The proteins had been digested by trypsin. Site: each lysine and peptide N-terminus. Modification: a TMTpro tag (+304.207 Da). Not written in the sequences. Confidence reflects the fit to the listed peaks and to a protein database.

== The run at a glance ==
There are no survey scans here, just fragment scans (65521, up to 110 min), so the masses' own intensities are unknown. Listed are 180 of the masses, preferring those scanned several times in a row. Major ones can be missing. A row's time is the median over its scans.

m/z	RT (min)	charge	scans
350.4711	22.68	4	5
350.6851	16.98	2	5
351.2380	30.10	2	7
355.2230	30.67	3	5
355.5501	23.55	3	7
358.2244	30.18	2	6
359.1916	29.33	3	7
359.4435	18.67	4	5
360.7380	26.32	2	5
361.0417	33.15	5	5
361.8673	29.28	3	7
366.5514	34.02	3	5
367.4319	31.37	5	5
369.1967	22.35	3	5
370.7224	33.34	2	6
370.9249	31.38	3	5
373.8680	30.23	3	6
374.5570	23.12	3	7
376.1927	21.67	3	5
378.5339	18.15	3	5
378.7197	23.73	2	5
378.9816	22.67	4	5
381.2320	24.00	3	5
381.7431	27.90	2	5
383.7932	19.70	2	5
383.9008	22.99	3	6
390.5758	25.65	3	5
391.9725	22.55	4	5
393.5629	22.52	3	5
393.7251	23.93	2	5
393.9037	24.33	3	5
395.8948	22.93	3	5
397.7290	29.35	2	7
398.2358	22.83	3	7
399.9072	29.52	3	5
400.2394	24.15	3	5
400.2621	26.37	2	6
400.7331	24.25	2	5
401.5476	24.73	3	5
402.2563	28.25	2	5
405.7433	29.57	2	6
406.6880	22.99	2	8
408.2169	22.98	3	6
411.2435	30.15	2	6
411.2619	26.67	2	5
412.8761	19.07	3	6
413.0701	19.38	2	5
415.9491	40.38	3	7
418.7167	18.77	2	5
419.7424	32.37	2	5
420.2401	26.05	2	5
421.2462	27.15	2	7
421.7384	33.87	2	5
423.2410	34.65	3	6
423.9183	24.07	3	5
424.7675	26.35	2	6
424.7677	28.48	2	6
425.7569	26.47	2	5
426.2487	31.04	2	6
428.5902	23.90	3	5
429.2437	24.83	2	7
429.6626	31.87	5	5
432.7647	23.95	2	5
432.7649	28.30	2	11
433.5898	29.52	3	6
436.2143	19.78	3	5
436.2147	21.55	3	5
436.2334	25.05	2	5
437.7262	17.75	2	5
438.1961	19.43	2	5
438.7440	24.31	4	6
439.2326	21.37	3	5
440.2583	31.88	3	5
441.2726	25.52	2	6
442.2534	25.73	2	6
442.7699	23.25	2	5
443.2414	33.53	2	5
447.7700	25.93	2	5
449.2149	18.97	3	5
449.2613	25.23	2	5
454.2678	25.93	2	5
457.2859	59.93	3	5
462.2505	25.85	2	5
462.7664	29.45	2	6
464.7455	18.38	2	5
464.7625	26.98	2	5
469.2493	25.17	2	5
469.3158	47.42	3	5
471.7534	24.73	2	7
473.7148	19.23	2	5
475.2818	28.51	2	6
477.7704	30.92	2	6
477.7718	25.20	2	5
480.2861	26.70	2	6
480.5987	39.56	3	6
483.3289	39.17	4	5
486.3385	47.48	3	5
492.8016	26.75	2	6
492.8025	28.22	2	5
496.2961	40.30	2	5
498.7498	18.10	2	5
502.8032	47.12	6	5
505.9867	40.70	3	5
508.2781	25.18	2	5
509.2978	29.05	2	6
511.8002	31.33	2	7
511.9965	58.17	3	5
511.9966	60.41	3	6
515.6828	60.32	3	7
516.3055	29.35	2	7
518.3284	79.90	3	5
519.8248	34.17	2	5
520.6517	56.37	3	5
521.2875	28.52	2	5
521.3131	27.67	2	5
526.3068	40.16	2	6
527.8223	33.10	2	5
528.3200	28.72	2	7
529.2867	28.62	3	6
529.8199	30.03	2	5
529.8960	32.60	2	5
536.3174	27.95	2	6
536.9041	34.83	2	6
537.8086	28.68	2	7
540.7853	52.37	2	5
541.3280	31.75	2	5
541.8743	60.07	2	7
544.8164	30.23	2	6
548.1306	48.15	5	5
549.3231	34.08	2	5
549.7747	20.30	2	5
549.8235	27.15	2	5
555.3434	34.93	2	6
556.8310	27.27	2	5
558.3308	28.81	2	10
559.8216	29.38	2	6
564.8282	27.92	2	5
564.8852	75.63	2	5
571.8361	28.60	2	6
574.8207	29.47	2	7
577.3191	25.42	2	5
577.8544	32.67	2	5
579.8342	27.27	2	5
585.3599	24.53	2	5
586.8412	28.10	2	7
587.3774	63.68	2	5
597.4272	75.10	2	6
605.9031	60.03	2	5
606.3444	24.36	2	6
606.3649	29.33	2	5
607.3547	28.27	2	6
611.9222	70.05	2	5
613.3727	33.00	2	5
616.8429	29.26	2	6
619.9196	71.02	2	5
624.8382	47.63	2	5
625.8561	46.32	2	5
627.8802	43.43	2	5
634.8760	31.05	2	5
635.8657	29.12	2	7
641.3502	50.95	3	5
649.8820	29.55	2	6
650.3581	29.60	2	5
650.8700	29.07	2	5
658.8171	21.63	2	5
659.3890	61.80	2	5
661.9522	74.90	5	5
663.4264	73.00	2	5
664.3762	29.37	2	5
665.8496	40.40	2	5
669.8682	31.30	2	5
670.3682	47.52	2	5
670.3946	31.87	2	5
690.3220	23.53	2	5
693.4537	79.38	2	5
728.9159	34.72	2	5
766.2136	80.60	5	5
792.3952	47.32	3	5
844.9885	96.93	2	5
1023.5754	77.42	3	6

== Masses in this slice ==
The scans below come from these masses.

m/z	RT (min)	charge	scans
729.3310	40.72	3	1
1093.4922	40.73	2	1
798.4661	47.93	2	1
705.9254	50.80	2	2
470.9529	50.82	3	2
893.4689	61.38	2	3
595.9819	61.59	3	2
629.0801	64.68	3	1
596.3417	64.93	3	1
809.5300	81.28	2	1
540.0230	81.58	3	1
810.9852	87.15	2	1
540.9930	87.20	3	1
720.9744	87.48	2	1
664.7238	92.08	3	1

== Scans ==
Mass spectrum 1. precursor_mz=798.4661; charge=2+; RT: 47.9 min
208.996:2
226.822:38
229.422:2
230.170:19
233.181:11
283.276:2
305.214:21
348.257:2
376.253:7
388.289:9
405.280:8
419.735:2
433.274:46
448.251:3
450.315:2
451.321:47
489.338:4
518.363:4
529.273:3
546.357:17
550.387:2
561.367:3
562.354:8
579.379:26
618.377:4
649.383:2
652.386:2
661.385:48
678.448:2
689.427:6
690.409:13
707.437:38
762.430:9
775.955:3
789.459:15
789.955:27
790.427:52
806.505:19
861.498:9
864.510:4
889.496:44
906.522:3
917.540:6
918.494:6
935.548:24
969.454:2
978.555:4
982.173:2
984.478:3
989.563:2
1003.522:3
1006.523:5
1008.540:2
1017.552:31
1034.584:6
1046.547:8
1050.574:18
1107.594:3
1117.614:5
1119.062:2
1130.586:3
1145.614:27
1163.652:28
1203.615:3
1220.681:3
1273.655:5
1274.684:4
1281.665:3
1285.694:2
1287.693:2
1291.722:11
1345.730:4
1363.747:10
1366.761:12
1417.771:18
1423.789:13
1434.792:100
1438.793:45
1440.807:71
Marked peaks: whole tag (305.214) | a1 (405.280) | b1 (433.274) | y1 (451.321) | a2 (518.363) | b2 (546.357) | y2-H2O (561.367) | y2-NH3 (562.354) | y2 (579.379) | b3 (661.385) | y3-H2O (689.427) | y3-NH3 (690.409) | y3 (707.437) | a4 (762.430) | prec-H2O++ (789.459) | prec-NH3++ (789.955) | b4 (790.427) | y4 (806.505) | a5 (861.498) | b5 (889.496) | y5-H2O (917.540) | y5 (935.548) | a6 (989.563) | b6 (1017.552) | y6 (1050.574) | a7 (1117.614) | b7 (1145.614) | y7 (1163.652)
Match: QLDEVQQK
Confidence in the match: high
Other contenders: nothing close

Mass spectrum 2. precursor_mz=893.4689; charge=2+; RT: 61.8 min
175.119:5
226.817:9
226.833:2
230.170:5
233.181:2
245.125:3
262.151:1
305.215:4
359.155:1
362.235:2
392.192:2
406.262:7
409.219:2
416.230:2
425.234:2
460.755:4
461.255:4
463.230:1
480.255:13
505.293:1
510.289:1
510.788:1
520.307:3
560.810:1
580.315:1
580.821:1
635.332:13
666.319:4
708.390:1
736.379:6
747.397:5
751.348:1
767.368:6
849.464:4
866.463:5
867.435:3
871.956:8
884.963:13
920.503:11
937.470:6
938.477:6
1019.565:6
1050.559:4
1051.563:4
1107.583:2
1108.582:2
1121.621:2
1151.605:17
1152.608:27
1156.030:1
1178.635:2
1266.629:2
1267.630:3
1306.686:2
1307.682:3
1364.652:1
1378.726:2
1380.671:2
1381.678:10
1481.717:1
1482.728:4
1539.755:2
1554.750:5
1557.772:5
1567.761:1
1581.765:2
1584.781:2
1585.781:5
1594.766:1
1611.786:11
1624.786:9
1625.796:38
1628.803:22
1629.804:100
Marked peaks: y1 (175.119) | y2-NH3 (245.125) | y2 (262.151) | whole tag (305.215) | int TGEA (359.155) | y3-NH3 (392.192) | b1 (406.262) | y3 (409.219) | y4-NH3 (463.230) | y4 (480.255) | b2 (520.307) | b3 (635.332) | y6 (666.319) | b4 (736.379) | y7 (767.368) | b5 (849.464) | prec-NH3++ (884.963) | b6 (920.503) | y9 (937.470) | y9 13C (938.477) | b7 (1019.565) | y10 (1050.559) | y10 13C (1051.563) | y11 (1151.605) | y12 (1266.629) | b10 (1306.686) | b10 13C (1307.682) | y13 (1380.671)
Match: TNDTLAVTGEAFSR
Confidence in the match: high
Other contenders: nothing close

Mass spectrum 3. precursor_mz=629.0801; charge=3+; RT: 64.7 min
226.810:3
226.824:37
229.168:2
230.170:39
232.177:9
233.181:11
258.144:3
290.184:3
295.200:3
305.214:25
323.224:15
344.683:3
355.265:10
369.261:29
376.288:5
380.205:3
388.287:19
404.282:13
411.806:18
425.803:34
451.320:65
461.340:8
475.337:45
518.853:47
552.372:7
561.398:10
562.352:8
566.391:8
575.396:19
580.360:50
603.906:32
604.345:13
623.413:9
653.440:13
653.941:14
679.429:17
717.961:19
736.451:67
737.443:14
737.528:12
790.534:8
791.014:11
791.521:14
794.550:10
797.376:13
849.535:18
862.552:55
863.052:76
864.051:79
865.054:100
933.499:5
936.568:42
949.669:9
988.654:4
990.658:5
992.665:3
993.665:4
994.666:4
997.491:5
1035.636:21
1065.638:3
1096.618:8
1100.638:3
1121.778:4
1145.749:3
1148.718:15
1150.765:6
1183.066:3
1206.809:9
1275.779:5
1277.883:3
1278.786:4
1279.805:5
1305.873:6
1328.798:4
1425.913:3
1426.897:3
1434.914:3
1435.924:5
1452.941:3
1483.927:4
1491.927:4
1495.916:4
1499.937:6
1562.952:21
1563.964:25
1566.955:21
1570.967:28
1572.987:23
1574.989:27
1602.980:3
Marked peaks: int SLG (258.144) | whole tag (305.214) | b1++ (369.261) | b2++ (425.803) | y1 (451.320) | b3++ (475.337) | b4++ (518.853) | y2-H2O (562.352) | b5-H2O++ (566.391) | b5++ (575.396) | y2 (580.360) | b6++ (603.906) | b7++ (653.440) | b7++ 13C (653.941) | y3 (679.429) | b8++ (717.961) | y4 (736.451) | y5 (849.535) | y6 (936.568) | b3 (949.669) | y7 (1035.636) | y8 (1148.718) | b6 (1206.809) | a7 (1277.883) | b7 (1305.873) | b8 (1434.914) | b8 13C (1435.924)
Match: KIVSLGVEK
Confidence in the match: high
Other contenders: nothing close

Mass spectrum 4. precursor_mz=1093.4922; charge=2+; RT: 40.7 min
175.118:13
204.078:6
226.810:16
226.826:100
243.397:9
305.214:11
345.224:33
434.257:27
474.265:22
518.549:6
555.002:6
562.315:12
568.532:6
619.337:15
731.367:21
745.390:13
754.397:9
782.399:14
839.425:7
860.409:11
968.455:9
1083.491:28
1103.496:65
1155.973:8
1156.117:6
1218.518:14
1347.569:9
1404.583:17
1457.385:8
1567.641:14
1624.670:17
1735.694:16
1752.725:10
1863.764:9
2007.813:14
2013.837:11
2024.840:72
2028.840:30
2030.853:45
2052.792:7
Marked peaks: y1 (175.118) | whole tag (305.214) | y3 (345.224) | b1 (434.257) | y4 (474.265) | b2 (562.315) | b3 (619.337) | y6 (731.367) | b4 (782.399) | b5 (839.425) | y7 (860.409) | b6 (968.455) | b7 (1083.491) | y9 (1103.496) | y10 (1218.518) | y11 (1347.569) | y12 (1404.583) | y13 (1567.641) | y14 (1624.670) | y15-NH3 (1735.694) | y15 (1752.725)
Match: EQGYGEDNEEQEEGLR
Confidence in the match: high
Other contenders: nothing close

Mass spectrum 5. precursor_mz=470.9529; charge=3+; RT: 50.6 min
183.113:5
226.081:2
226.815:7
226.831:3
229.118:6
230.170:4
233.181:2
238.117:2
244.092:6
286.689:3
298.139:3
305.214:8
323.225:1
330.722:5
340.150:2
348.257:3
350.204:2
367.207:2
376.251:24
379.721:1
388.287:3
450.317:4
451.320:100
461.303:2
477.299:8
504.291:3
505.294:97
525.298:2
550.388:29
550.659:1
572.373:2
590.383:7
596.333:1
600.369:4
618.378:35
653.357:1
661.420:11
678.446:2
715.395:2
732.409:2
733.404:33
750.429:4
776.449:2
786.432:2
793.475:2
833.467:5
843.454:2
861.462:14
Marked peaks: int ID (229.118) | int DQ (244.092) | whole tag (305.214) | a1 (348.257) | b1 (376.251) | y1 (451.320) | a2 (477.299) | b2 (505.294) | y2 (550.388) | a3 (590.383) | b3-H2O (600.369) | b3 (618.378) | y3-NH3 (661.420) | y3 (678.446) | b4-H2O (715.395) | b4 (733.404) | y4-NH3 (776.449) | y4 (793.475) | a5 (833.467) | b5-H2O (843.454) | b5 (861.462)
Match: AEIDQVK
Confidence in the match: high
Other contenders: nothing close

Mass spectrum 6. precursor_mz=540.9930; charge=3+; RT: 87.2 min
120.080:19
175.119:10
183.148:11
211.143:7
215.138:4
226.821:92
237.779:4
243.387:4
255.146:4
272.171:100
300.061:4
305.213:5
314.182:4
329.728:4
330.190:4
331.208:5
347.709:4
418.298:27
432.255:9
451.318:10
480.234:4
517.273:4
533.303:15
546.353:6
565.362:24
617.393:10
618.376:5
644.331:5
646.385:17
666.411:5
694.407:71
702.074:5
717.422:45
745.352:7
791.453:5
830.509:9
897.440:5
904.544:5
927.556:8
Marked peaks: immonium F (120.080) | y1 (175.119) | int PL-CO (183.148) | int PL (211.143) | int LT (215.138) | whole tag (305.213) | y3-NH3 (314.182) | y3 (331.208) | b1 (418.298) | y4 (432.255) | y5 (533.303) | b2 (565.362) | y6 (646.385) | a3 (666.411) | b3 (694.407) | y7 (717.422) | b4 (791.453) | y8 (830.509) | b5 (904.544) | y9 (927.556)
Match: IFEPLALTTGVR
Confidence in the match: high
Other contenders: nothing close

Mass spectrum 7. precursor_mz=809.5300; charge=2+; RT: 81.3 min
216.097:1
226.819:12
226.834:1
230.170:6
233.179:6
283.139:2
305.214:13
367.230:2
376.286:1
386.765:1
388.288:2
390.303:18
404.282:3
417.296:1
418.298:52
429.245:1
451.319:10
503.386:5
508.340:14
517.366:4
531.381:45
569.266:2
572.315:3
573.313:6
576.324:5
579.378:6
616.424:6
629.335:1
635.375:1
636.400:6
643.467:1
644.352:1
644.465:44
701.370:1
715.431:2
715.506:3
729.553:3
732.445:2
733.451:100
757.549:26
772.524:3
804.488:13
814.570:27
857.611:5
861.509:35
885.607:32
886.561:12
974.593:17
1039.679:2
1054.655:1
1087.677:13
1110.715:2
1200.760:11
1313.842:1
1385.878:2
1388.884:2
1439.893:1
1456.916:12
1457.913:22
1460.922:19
Marked peaks: int GAPG (283.139) | whole tag (305.214) | y5++ (367.230) | a1 (390.303) | b1 (418.298) | y1 (451.319) | a2 (503.386) | y2 (508.340) | b2 (531.381) | y3 (579.378) | y4 (636.400) | b3 (644.465) | a4 (729.553) | y5 (733.451) | b4 (757.549) | y6 (804.488) | b5 (814.570) | a6 (857.611) | y7 (861.509) | b6 (885.607) | y8 (974.593) | b8 (1039.679) | y9 (1087.677) | b9 (1110.715) | y10 (1200.760)
Match: IILLGAPGAGK
Confidence in the match: high
Other contenders: nothing close

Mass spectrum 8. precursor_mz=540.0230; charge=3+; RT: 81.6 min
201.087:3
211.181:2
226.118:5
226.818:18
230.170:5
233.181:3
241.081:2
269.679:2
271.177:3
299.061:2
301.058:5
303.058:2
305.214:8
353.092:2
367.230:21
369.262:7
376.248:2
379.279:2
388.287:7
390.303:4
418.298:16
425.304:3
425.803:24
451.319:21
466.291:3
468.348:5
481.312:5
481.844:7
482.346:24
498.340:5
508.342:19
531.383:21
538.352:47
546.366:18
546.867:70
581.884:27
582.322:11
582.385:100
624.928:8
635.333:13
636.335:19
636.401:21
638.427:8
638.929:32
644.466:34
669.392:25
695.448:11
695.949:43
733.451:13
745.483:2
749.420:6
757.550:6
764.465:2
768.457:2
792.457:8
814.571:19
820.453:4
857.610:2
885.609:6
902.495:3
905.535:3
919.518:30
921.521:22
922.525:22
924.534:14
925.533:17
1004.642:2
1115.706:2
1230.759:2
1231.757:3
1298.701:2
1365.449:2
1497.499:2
The same neutral mass as scan 7, in a different charge state and at about the same time. Shared peaks include that scan's b4, b5, b6, y1, y2, y4, y5 and y5++.
Marked peaks: int GAP (226.118) | whole tag (305.214) | y5++ (367.230) | a1 (390.303) | b1 (418.298) | y1 (451.319) | y2 (508.342) | b2 (531.383) | y4 (636.401) | b3 (644.466) | y5 (733.451) | b4 (757.550) | b5 (814.571) | a6 (857.610) | b6 (885.609)
Match: IILLGAPGAGK
Confidence in the match: high
Other contenders: nothing close

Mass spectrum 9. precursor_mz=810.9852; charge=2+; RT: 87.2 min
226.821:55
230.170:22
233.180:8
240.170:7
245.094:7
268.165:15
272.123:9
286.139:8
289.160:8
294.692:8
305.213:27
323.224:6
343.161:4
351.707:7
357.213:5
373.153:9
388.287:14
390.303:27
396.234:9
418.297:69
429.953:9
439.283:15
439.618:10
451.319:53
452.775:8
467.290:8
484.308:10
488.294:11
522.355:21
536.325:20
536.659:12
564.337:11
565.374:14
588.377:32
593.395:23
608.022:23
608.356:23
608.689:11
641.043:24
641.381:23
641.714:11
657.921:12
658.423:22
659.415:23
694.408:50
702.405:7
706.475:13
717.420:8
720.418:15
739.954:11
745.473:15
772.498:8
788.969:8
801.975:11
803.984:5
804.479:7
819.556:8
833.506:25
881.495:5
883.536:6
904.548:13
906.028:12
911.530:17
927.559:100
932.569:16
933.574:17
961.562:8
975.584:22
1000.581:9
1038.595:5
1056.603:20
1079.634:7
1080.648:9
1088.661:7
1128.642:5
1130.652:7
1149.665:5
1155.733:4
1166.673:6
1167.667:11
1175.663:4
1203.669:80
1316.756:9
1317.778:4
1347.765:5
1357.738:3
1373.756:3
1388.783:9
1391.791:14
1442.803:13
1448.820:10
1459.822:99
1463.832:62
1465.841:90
Same neutral mass as scan 6, at another charge and at about the same time. Shared peaks include scan 6's b1, b2, b3, b5, y7 and y9.
Marked peaks: whole tag (305.213) | a1 (390.303) | b1 (418.297) | b2 (565.374) | b3 (694.408) | y7 (717.420) | prec-H2O++ (801.975) | b5 (904.548) | y9 (927.559) | b6 (975.584) | y10-H2O (1038.595) | y10 (1056.603) | b7 (1088.661) | y11 (1203.669) | b10 (1347.765)
Match: IFEPLALTTGVR
Confidence in the match: high
Other contenders: nothing close
Probable co-eluting peptide: TNVTLVFSPM(ox)QALLAAK (3+), giving y1 (451.319) | y2 (522.355) | y3 (593.395) | y4 (706.475) | b4 (720.418) | y5 (819.556) | b5 (833.506) | b6 (932.569) | b7 (1079.634) | b8 (1166.673)

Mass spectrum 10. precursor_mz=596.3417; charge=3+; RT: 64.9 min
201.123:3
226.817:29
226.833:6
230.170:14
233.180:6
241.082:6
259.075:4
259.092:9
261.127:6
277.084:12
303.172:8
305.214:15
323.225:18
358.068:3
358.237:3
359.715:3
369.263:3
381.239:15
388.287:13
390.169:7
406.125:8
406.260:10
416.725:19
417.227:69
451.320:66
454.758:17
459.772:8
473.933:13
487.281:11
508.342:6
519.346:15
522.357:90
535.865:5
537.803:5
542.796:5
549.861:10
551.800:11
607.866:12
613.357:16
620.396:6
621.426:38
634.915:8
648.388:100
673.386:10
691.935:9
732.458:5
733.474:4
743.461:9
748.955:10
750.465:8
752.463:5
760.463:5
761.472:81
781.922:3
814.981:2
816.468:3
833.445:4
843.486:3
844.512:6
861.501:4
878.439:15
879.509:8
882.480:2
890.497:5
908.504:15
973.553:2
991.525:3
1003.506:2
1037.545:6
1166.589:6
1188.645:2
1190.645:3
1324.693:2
Marked peaks: int EE-H2O (241.082) | int M(ox)E-H2O (259.075) | int EE (259.092) | int LM(ox) (261.127) | int M(ox)E (277.084) | whole tag (305.214) | int ELM(ox) (390.169) | int M(ox)EE (406.125) | b1 (406.260) | y1 (451.320) | b2 (519.346) | y2 (522.357) | a3 (620.396) | y3 (621.426) | b3 (648.388) | y4-H2O (732.458) | a4 (733.474) | b4-H2O (743.461) | y4 (750.465) | b4 (761.472) | b5-CH4SO (844.512) | y5-H2O (861.501) | y5 (879.509) | b5-H2O (890.497) | b5 (908.504) | b6-CH4SO (973.553) | b6 (1037.545) | b7 (1166.589)
Match: TLELM(ox)EEVAK
Confidence in the match: high
Other contenders: nothing close

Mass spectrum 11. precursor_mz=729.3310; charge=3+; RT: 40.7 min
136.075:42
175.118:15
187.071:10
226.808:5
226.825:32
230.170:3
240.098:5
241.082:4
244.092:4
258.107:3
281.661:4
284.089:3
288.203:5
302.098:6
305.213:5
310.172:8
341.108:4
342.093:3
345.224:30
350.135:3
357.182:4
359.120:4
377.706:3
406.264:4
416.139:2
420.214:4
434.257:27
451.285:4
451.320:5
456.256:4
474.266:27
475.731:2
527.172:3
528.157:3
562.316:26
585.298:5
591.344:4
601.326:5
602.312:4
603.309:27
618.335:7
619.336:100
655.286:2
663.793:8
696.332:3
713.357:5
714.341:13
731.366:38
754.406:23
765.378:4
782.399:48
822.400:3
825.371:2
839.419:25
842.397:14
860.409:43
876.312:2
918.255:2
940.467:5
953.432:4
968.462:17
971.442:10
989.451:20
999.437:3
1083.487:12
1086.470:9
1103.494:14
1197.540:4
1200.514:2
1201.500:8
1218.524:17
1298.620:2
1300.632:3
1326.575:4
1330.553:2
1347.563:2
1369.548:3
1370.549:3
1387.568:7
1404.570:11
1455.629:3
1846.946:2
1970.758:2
The same neutral mass as scan 4, in a different charge state and at about the same time. Shared peaks include scan 4's y1, y3, y4, y6, y7, y9, y10 and y11.
Marked peaks: immonium Y (136.075) | y1 (175.118) | int GE (187.071) | int EQ-H2O (240.098) | int NE (244.092) | int EQ (258.107) | int GED-H2O (284.089) | y2 (288.203) | int GED (302.098) | whole tag (305.213) | int EDN-H2O (341.108) | y3 (345.224) | int YGE (350.135) | y6-H2O++ (357.182) | int EDN (359.120) | a1 (406.264) | int GEDN (416.139) | b1 (434.257) | y4-H2O (456.256) | y4 (474.266) | b2 (562.316) | y5-H2O (585.298) | a3 (591.344) | b3-H2O (601.326) | b3-NH3 (602.312) | y5 (603.309) | b3 (619.336) | y6-H2O (713.357) | y6-NH3 (714.341) | y6 (731.366) | a4 (754.406) | b4-NH3 (765.378) | b4 (782.399) | b5-NH3 (822.400) | b5 (839.419) | y7-H2O (842.397) | y7 (860.409) | a6 (940.467) | b6 (968.462) | y8-H2O (971.442) | y8 (989.451) | b7 (1083.487) | y9-NH3 (1086.470) | y9 (1103.494) | b8 (1197.540) | y10-H2O (1200.514) | y10-NH3 (1201.500) | y10 (1218.524) | b9 (1326.575) | y11 (1347.563) | y12-NH3 (1387.568) | b10 (1455.629)
Match: EQGYGEDNEEQEEGLR
Confidence in the match: high
Other contenders: nothing close

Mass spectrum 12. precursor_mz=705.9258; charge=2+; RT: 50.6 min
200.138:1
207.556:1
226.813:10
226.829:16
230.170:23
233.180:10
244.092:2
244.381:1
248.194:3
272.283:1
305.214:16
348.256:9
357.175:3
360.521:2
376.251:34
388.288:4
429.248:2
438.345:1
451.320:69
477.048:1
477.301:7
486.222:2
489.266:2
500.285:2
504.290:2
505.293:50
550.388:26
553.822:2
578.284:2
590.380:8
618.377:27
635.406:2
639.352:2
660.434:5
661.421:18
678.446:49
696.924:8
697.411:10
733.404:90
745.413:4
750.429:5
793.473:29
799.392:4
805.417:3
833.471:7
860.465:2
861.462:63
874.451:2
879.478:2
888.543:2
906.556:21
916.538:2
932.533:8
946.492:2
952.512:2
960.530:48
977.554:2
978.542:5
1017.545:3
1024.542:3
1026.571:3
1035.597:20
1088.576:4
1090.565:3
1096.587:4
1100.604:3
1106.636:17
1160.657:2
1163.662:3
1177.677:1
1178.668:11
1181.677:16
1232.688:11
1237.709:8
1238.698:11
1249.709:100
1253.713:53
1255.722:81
Same neutral mass as scan 5, in a different charge state and at about the same time. Shared peaks include that scan's b2, b3, b4, b5, y1, y2, y3 and y4.
Marked peaks: int DQ (244.092) | whole tag (305.214) | a1 (348.256) | int IDQ (357.175) | b1 (376.251) | y1 (451.320) | a2 (477.301) | int EIDQ (486.222) | b2 (505.293) | y2 (550.388) | a3 (590.380) | b3 (618.377) | y3-H2O (660.434) | y3-NH3 (661.421) | y3 (678.446) | prec-H2O++ (696.924) | prec-NH3++ (697.411) | b4 (733.404) | y4 (793.473) | a5 (833.471) | b5 (861.462) | y5-H2O (888.543) | y5 (906.556) | a6 (932.533) | b6 (960.530) | y6 (1035.597)
Match: AEIDQVK
Confidence in the match: high
Other contenders: nothing close

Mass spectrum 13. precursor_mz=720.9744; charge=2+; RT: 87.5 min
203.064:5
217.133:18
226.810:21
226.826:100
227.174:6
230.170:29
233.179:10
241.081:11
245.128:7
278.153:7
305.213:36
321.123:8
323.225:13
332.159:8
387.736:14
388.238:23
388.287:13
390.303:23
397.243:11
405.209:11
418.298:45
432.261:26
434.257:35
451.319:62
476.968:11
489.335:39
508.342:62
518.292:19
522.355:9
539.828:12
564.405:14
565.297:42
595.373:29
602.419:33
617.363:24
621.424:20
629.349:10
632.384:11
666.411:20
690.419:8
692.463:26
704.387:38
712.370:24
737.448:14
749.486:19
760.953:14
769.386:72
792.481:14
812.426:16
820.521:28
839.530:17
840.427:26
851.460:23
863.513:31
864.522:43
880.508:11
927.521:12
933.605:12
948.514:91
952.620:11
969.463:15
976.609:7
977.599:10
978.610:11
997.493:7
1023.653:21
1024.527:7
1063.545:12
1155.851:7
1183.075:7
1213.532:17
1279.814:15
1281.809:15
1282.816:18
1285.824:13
Marked peaks: whole tag (305.213) | a1 (390.303) | b1 (418.298) | y1 (451.319) | b2 (489.335) | y2 (508.342) | b3 (602.419) | y3 (621.424) | y4 (692.463) | b4 (749.486) | b5 (820.521) | y5 (839.530) | b6 (933.605) | y6 (952.620) | y7 (1023.653)
Match: IALFALGK
Confidence in the match: high
Other contenders: nothing close

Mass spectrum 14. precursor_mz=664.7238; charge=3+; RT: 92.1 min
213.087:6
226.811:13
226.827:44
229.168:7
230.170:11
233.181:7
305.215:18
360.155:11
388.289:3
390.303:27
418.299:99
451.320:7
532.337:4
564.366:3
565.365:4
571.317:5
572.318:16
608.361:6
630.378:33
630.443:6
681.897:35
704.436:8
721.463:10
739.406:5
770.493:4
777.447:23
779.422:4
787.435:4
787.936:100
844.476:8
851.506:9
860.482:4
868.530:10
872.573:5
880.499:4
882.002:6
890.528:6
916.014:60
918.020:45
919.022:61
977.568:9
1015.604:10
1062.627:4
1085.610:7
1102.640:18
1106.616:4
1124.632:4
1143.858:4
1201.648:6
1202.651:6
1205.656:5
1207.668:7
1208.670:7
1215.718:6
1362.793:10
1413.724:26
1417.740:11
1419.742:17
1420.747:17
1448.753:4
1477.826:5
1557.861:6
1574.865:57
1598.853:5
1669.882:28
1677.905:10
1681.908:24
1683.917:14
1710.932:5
Marked peaks: int PD (213.087) | whole tag (305.215) | int PDF (360.155) | a1 (390.303) | b1 (418.299) | y8++ (608.361) | b3 (630.378) | y9++ (681.897) | y4-NH3 (704.436) | y4 (721.463) | y10++ (739.406) | b4 (777.447) | y11-NH3++ (779.422) | y11++ (787.936) | y5-NH3 (851.506) | y5 (868.530) | b5 (890.528) | b6 (977.568) | y6 (1015.604) | y7-NH3 (1085.610) | y7 (1102.640) | b7-H2O (1106.616) | b7 (1124.632) | y8 (1215.718) | y9 (1362.793) | y10 (1477.826) | y11 (1574.865)
Match: LPDFLSFFGGKR
Confidence in the match: high
Other contenders: nothing close

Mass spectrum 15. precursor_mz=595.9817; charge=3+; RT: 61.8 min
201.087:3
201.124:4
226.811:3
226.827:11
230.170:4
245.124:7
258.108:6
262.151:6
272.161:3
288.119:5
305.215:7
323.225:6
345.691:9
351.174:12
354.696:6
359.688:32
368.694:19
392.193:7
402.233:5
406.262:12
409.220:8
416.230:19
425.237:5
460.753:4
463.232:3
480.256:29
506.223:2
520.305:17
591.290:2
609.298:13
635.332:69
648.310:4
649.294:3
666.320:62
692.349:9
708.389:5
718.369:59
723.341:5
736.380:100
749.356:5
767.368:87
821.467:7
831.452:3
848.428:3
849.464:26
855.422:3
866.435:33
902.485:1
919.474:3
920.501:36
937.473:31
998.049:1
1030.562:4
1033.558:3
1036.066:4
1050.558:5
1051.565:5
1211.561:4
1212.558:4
The same neutral mass as scan 2, in a different charge state and at about the same time. Shared peaks include that scan's b6, y2, y3, y4, y6, y7, y9 and y10.
Marked peaks: int EA (201.087) | int VT (201.124) | y2-NH3 (245.124) | int GEA (258.108) | y2 (262.151) | int AVT (272.161) | int TGE (288.119) | whole tag (305.215) | y3-NH3 (392.193) | b1 (406.262) | y3 (409.220) | y4-NH3 (463.232) | y4 (480.256) | b2 (520.305) | y5-H2O (591.290) | y5 (609.298) | b3 (635.332) | y6-H2O (648.310) | y6-NH3 (649.294) | y6 (666.320) | a4 (708.389) | b4-H2O (718.369) | b4 (736.380) | y7-H2O (749.356) | y7 (767.368) | a5 (821.467) | b5-H2O (831.452) | y8-H2O (848.428) | b5 (849.464) | y8 (866.435) | b6-H2O (902.485) | b6 (920.501) | y9 (937.473) | y10 (1050.558) | y10 13C (1051.565)
Match: TNDTLAVTGEAFSR
Confidence in the match: high
Other contenders: nothing close

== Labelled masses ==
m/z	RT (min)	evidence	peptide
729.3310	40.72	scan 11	EQGYGEDNEEQEEGLR
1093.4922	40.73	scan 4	EQGYGEDNEEQEEGLR
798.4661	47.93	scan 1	QLDEVQQK
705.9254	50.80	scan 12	AEIDQVK
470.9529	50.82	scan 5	AEIDQVK
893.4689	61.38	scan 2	TNDTLAVTGEAFSR
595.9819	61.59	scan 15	TNDTLAVTGEAFSR
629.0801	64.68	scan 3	KIVSLGVEK
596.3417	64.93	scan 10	TLELM(ox)EEVAK
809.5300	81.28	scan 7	IILLGAPGAGK
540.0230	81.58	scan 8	IILLGAPGAGK
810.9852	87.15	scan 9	IFEPLALTTGVR
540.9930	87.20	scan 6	IFEPLALTTGVR
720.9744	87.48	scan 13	IALFALGK
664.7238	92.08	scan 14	LPDFLSFFGGKR